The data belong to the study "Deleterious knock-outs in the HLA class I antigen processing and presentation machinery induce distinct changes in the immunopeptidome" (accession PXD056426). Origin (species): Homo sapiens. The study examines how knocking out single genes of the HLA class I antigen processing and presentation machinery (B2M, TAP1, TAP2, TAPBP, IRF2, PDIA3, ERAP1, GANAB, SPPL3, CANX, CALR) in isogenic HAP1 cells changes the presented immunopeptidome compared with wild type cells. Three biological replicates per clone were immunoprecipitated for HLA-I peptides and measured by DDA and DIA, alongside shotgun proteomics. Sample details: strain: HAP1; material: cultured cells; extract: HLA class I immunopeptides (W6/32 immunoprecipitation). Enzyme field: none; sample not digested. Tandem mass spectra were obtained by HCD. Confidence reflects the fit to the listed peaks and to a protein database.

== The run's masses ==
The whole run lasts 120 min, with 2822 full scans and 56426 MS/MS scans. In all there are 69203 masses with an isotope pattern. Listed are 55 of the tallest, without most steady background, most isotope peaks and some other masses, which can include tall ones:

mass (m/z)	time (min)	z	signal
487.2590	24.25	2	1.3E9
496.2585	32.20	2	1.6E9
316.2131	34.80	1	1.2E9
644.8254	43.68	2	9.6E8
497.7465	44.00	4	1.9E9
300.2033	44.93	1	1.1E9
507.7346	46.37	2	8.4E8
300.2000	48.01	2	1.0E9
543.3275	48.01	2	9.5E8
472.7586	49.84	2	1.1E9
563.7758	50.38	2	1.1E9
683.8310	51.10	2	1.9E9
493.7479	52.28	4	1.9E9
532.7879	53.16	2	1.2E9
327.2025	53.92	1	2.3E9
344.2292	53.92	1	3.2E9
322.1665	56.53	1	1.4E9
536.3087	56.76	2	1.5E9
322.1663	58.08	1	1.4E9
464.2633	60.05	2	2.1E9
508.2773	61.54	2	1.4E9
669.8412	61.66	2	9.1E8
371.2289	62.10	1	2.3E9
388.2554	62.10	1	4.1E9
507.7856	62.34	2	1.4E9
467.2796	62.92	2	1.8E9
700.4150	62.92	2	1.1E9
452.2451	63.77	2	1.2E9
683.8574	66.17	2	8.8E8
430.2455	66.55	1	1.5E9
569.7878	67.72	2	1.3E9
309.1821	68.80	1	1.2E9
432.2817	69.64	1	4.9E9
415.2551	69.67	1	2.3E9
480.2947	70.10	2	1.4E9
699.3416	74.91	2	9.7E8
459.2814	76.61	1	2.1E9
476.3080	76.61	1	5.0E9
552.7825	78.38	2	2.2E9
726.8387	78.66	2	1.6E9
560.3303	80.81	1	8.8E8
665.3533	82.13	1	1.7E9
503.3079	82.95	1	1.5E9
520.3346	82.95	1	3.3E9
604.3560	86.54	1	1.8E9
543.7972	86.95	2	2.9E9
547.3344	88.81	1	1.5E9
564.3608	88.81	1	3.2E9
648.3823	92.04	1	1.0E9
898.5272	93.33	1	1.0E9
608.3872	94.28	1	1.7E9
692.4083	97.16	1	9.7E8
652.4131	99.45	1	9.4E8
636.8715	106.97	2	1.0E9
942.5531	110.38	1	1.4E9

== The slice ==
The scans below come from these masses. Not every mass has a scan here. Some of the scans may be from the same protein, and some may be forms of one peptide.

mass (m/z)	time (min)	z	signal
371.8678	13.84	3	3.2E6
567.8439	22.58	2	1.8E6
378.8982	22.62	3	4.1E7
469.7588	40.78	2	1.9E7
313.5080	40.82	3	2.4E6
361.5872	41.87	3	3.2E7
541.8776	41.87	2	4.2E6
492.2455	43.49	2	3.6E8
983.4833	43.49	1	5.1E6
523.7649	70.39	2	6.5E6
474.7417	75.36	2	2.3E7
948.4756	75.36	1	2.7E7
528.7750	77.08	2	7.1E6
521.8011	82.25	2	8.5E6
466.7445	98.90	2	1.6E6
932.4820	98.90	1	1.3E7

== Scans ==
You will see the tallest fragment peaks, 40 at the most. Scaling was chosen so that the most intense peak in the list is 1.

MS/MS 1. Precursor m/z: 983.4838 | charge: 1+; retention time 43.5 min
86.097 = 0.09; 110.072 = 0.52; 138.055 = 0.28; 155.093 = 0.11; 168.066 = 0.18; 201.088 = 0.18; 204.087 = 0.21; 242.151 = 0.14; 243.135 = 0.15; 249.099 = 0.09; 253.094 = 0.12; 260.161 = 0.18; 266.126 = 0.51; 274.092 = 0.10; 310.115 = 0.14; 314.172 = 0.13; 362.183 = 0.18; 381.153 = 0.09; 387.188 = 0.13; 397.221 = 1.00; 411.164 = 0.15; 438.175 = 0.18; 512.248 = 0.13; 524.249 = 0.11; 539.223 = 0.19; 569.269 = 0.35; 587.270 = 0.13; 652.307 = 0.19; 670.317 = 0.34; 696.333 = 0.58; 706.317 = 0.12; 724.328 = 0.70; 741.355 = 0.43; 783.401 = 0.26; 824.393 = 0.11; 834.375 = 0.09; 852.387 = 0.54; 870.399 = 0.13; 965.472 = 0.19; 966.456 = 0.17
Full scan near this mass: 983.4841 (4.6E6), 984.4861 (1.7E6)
Labelled peaks:
260.16  y2
397.22  y3
512.25  y4
569.27  y5
670.32  y6
783.40  y7
201.09  b2
314.17  b3
587.27  b6
724.33  b7
852.39  b8
242.15  y2-18
652.31  y6-18
706.32  b7-18
834.38  b8-18
696.33  a7
824.39  a8
965.47  prec-18
966.46  prec-17
243.14  internal EL
253.09  internal DH
266.13  internal HQ
310.12  internal GDH
381.15  internal DHQ
387.19  internal LTGD
411.16  internal TGDH
438.18  internal GDHQ
86.10  imm L/I
110.07  imm H
First choice: AELTGDHQL
P(correct): 99%
Protein: U5 small nuclear ribonucleoprotein 200 kDa helicase (SNRNP200, O75643)

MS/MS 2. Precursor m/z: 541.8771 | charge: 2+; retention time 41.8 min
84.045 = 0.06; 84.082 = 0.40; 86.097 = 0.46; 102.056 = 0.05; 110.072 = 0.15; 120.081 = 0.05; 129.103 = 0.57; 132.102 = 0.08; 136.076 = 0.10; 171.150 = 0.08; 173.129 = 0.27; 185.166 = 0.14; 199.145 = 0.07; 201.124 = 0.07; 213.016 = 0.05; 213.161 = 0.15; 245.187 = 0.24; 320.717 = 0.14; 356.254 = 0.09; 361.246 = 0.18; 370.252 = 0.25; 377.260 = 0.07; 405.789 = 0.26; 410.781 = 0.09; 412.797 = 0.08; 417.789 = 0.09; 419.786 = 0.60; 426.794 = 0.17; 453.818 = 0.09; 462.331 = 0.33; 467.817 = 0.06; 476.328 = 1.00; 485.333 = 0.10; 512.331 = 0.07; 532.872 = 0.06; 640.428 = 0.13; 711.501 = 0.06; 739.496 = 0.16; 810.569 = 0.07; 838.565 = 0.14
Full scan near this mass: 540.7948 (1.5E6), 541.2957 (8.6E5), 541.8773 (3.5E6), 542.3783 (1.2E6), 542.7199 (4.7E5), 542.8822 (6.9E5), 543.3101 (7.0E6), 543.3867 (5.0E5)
Labelled peaks:
132.10  y1
245.19  y2
512.33  b4
640.43  b5
320.72  b5(2+)
739.50  b6
370.25  b6(2+)
838.57  b7
419.79  b7(2+)
476.33  b8(2+)
361.25  b6-18(2+)
410.78  b7-18(2+)
467.82  b8-17(2+)
711.50  a6
810.57  a7
532.87  prec-18(2+)
171.15  internal VV-28
185.17  internal VL-28
199.15  internal VV
213.16  internal VL
84.08  imm K-17
86.10  imm L/I
First choice: RLNKKVVLL
P(correct): 99%
Protein: U5 small nuclear ribonucleoprotein 200 kDa helicase (SNRNP200, O75643)

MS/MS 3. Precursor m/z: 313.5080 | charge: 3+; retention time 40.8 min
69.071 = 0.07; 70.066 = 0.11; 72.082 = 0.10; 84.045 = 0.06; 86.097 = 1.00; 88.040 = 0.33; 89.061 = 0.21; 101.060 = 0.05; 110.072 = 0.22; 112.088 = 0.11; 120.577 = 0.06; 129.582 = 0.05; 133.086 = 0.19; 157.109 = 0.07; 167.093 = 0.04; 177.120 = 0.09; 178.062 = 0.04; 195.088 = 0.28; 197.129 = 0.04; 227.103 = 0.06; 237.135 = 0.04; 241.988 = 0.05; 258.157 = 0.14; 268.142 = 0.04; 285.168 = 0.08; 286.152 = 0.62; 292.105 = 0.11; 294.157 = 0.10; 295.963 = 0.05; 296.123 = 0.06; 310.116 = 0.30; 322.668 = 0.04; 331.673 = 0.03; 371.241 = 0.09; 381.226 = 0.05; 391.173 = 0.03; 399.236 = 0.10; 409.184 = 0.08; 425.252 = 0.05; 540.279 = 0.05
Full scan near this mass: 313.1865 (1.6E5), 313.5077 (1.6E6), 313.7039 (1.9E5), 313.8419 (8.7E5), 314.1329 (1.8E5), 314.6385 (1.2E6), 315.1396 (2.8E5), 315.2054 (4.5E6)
Labelled peaks:
425.25  y4
540.28  y5
286.15  b2
399.24  b3
268.14  b2-18
381.23  b3-18
258.16  a2
371.24  a3
167.09  internal GH-28
195.09  internal GH
237.14  internal HV
294.16  internal GHV
310.12  internal DGH
409.18  internal DGHV
72.08  imm V
84.05  imm E-18
86.10  imm L/I
88.04  imm D
110.07  imm H
112.09  imm R-17
First choice: RELDGHVL
P(correct): 90%
Protein: Pumilio homolog 1 (PUM1, Q14671)

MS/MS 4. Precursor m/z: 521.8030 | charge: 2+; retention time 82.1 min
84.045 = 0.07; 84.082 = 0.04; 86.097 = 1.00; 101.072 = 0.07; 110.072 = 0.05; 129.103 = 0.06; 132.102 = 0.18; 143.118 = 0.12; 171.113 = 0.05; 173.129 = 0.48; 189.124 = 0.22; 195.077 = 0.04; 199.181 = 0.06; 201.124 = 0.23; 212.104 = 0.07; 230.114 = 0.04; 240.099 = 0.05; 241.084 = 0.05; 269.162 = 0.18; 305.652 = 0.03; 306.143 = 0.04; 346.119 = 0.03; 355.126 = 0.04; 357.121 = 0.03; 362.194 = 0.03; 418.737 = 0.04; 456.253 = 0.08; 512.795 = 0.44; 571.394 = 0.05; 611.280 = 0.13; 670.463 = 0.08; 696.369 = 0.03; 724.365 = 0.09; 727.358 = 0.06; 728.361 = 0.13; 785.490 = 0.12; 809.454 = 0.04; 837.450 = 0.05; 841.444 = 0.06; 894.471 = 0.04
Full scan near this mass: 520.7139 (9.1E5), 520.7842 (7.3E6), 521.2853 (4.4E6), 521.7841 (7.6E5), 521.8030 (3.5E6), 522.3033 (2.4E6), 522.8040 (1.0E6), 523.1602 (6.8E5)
Labelled peaks:
132.10  y1
189.12  y2
571.39  y5
670.46  y6
785.49  y7
456.25  b8(2+)
171.11  y2-18
240.10  b2-18
241.08  b2-17
355.13  b3-18
611.28  b5-17
305.65  b5-18(2+)
306.14  b5-17(2+)
724.37  b6-17
362.19  b6-18(2+)
837.45  b7-17
418.74  b7-18(2+)
894.47  b8-17
101.07  a1
230.11  a2
512.80  prec-18(2+)
84.05  imm E-18
86.10  imm L/I
First choice: QEDVRLIGL
P(correct): 99%
Protein: U5 small nuclear ribonucleoprotein 200 kDa helicase (SNRNP200, O75643)

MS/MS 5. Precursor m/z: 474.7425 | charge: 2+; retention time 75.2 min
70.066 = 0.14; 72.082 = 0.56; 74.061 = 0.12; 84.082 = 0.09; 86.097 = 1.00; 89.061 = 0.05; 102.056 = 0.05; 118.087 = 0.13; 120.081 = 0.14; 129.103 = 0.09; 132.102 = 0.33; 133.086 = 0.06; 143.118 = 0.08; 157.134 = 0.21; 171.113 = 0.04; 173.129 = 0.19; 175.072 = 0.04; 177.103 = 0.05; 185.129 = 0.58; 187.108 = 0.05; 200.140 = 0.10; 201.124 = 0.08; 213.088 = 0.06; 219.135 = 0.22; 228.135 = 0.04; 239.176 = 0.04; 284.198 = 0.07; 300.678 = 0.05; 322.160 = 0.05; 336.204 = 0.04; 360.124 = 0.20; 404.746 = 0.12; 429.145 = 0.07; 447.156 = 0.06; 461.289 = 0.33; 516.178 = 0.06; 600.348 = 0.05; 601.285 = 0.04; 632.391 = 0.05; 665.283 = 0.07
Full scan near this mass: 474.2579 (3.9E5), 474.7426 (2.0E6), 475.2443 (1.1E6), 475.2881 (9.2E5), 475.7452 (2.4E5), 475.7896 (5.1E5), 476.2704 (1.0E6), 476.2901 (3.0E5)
Labelled peaks:
132.10  y1
219.14  y2
665.28  y6
185.13  b2
284.20  b3
201.12  y2-18
601.29  y6-64
157.13  a2
143.12  internal AV-28
171.11  internal AV
175.07  internal SS
213.09  internal PD
360.12  internal PDM[+15.9949]
447.16  internal PDM[+15.9949]S
70.07  imm P
72.08  imm V
86.10  imm L/I
First choice: LAVPDM[+15.9949]SSL
P(correct): 98%
Protein: Importin subunit alpha-1 (KPNA2, P52292)

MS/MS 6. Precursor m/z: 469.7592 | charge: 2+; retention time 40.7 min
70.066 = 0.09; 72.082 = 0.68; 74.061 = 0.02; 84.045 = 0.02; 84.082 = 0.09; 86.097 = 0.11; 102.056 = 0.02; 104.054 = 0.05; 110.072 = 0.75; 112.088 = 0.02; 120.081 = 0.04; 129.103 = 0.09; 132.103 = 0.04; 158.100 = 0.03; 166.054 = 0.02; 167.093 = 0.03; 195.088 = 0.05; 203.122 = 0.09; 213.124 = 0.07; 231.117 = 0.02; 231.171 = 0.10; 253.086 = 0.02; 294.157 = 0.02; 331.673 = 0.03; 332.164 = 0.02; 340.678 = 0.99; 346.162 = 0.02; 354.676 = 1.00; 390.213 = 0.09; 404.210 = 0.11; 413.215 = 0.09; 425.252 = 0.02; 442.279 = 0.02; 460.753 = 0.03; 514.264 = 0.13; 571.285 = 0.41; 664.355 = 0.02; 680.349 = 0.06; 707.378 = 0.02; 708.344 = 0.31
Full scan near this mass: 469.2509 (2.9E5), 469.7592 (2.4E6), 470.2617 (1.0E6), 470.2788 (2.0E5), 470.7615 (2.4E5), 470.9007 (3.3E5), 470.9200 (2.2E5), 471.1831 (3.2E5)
Labelled peaks:
132.10  y1
231.17  y2
425.25  y4
514.26  b4
571.29  b5
708.34  b6
354.68  b6(2+)
404.21  b7(2+)
346.16  b6-17(2+)
680.35  a6
460.75  prec-18(2+)
167.09  internal GH-28
195.09  internal GH
294.16  internal GHV
72.08  imm V
84.05  imm E-18
86.10  imm L/I
102.06  imm E
110.07  imm H
112.09  imm R-17
First choice: RELDGHVL
P(correct): 98%
Protein: Pumilio homolog 1 (PUM1, Q14671)

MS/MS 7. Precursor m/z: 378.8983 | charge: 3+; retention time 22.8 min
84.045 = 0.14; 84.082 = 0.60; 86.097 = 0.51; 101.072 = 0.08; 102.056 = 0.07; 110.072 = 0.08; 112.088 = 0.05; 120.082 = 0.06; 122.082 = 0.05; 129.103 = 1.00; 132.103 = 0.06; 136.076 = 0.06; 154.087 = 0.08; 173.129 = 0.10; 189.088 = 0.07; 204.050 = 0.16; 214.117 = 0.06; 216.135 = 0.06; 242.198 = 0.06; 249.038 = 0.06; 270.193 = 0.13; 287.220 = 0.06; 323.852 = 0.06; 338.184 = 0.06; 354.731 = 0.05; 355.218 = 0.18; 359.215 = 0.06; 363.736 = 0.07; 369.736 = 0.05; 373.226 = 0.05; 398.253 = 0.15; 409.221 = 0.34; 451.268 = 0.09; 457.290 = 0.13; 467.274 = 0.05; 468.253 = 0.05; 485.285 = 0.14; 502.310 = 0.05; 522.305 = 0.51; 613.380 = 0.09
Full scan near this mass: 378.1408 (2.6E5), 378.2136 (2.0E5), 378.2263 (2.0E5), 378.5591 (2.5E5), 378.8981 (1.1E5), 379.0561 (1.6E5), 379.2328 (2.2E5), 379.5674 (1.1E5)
Labelled peaks:
409.22  y3
522.31  y4
270.19  b2
398.25  b3
485.29  b4
613.38  b5
363.74  b6(2+)
467.27  b4-18
354.73  b6-18(2+)
242.20  a2
457.29  a4
373.23  prec-17(3+)
216.14  internal SK
84.05  imm Q-17
84.08  imm K-17
86.10  imm L/I
101.07  imm Q
112.09  imm R-17
136.08  imm Y
First choice: RIQSKLYRA
P(correct): 99%
Protein: U5 small nuclear ribonucleoprotein 200 kDa helicase (SNRNP200, O75643)

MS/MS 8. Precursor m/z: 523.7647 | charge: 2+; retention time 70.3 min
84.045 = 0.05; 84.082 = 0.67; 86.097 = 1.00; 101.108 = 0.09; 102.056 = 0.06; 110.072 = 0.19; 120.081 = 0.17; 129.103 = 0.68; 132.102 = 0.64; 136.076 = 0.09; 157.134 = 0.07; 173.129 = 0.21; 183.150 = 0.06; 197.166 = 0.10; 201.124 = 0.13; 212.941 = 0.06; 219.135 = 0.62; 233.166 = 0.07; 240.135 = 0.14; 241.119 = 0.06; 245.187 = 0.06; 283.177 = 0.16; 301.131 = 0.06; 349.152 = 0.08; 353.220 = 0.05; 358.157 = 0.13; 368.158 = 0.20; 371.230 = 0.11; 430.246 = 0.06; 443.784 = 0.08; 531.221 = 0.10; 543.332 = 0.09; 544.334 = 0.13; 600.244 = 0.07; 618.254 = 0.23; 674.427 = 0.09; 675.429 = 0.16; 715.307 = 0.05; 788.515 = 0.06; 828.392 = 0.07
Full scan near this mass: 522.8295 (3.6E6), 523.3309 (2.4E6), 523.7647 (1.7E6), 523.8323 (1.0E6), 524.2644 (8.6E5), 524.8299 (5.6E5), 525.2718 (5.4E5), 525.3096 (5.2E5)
Labelled peaks:
132.10  y1
219.14  y2
368.16  b3
531.22  b4
618.25  b5
715.31  b6
358.16  b6(2+)
828.39  b7
201.12  y2-18
600.24  b5-18
349.15  b6-18(2+)
301.13  internal HY
84.05  imm E-18
86.10  imm L/I
102.06  imm E
110.07  imm H
136.08  imm Y
First choice: TEHYSPLSL
P(correct): 99%
Protein: Tetratricopeptide repeat protein 13 (TTC13, Q8NBP0)

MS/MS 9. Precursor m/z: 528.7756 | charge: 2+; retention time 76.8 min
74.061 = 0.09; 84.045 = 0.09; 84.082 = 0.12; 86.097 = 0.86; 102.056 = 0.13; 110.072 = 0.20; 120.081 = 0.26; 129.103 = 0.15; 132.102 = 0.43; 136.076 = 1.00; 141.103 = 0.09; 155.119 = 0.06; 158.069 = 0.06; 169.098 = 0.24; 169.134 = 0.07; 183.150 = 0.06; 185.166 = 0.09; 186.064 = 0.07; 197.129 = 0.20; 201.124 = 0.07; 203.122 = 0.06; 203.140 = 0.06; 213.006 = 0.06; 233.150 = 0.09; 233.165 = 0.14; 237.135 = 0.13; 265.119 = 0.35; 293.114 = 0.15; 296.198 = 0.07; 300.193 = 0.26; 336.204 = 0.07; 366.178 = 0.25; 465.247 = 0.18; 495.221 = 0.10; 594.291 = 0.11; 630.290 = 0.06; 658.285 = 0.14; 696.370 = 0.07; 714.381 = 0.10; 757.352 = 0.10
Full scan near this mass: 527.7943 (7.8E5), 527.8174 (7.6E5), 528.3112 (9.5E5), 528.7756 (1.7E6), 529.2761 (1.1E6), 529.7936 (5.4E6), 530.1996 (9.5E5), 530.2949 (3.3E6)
Labelled peaks:
132.10  y1
203.14  y2
300.19  y3
293.11  b2
658.29  b5
757.35  b6
265.12  a2
630.29  a5
141.10  internal PA-28
169.10  internal PA
169.13  internal VP-28
197.13  internal VP
237.14  internal VH
336.20  internal VHV
366.18  internal EVH
465.25  internal EVHV
495.22  internal EEVH
84.05  imm E-18
86.10  imm L/I
102.06  imm E
110.07  imm H
136.08  imm Y
First choice: YEEVHVPAL
P(correct): 99%
Protein: U5 small nuclear ribonucleoprotein 200 kDa helicase (SNRNP200, O75643)

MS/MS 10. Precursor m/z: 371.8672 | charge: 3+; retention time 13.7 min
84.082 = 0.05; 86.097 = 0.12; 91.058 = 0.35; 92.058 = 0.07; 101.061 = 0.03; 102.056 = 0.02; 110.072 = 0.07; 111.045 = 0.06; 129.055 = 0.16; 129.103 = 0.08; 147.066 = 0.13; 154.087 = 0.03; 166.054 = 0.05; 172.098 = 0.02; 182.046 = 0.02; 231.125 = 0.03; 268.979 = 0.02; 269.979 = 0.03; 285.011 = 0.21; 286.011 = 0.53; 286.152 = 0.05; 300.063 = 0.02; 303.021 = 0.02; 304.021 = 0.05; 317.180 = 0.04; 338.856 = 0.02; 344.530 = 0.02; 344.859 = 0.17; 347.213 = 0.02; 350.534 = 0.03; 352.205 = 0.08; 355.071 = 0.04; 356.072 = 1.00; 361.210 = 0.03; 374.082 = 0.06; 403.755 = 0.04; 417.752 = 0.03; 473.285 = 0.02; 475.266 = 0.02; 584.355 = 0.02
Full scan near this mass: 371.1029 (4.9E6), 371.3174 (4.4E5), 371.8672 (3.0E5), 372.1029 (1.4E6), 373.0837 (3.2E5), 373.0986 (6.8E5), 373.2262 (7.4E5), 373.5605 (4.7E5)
Labelled peaks:
166.05  y1
286.15  b2
584.36  b5
361.21  b6(2+)
417.75  b7(2+)
352.21  b6-18(2+)
350.53  prec-64(3+)
84.08  imm K-17
86.10  imm L/I
102.06  imm E
110.07  imm H
First choice: REIGKHINM[+15.9949]
P(correct): 90%
Protein: U5 small nuclear ribonucleoprotein 200 kDa helicase (SNRNP200, O75643)

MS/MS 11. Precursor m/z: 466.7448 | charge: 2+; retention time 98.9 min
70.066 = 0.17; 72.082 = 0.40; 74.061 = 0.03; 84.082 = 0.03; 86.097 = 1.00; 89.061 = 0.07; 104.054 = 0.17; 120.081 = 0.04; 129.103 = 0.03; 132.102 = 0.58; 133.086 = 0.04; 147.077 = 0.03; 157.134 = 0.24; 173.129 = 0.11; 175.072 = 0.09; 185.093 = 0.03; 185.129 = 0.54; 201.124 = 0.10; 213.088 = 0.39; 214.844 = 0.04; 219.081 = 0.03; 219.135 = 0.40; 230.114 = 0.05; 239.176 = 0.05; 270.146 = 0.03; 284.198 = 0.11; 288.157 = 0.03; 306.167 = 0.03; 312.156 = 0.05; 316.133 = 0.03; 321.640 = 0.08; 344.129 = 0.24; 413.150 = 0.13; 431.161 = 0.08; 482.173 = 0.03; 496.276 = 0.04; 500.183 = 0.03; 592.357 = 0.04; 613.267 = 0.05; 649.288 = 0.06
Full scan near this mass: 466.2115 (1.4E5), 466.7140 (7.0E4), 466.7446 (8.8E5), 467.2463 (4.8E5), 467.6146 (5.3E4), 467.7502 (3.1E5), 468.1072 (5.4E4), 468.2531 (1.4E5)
Against scan 5, this peptide measures about 16.00 Da lighter. The peaks in common include scan 5's b2, b3, y1 and y2. Shifted by that mass: scan 5's y6 to 649.29.
Labelled peaks:
132.10  y1
219.14  y2
306.17  y3
649.29  y6
185.13  b2
284.20  b3
496.28  b5
201.12  y2-18
288.16  y3-18
157.13  a2
147.08  internal SS-28
175.07  internal SS
185.09  internal PD-28
213.09  internal PD
219.08  internal MS
312.16  internal VPD
344.13  internal PDM
431.16  internal PDMS
70.07  imm P
72.08  imm V
86.10  imm L/I
104.05  imm M
First choice: LAVPDMSSL
P(correct): 99%
Protein: Importin subunit alpha-1 (KPNA2, P52292)

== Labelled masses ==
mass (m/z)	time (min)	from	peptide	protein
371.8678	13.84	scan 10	REIGKHINM[+15.9949]	SNRNP200
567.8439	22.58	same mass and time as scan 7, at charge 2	RIQSKLYRA	SNRNP200
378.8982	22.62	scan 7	RIQSKLYRA	SNRNP200
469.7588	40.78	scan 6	RELDGHVL	PUM1
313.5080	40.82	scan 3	RELDGHVL	PUM1
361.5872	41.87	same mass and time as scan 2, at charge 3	RLNKKVVLL	SNRNP200
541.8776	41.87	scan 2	RLNKKVVLL	SNRNP200
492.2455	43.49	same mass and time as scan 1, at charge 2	AELTGDHQL	SNRNP200
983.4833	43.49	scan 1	AELTGDHQL	SNRNP200
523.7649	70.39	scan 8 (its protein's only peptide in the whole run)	TEHYSPLSL	TTC13 (rests on one peptide)
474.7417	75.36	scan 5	LAVPDM[+15.9949]SSL	KPNA2
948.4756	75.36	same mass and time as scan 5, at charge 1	LAVPDM[+15.9949]SSL	KPNA2
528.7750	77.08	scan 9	YEEVHVPAL	SNRNP200
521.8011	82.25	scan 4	QEDVRLIGL	SNRNP200
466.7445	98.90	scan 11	LAVPDMSSL	KPNA2
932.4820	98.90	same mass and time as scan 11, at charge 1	LAVPDMSSL	KPNA2

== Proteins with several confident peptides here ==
- Scans 1, 2, 4, 7, 9 and 10: 6 peptides of U5 small nuclear ribonucleoprotein 200 kDa helicase (SNRNP200, O75643). These scans cover residues 442-450, 483-491, 519-527, 567-575, 643-651 and 1400-1408 of its 2136 residues.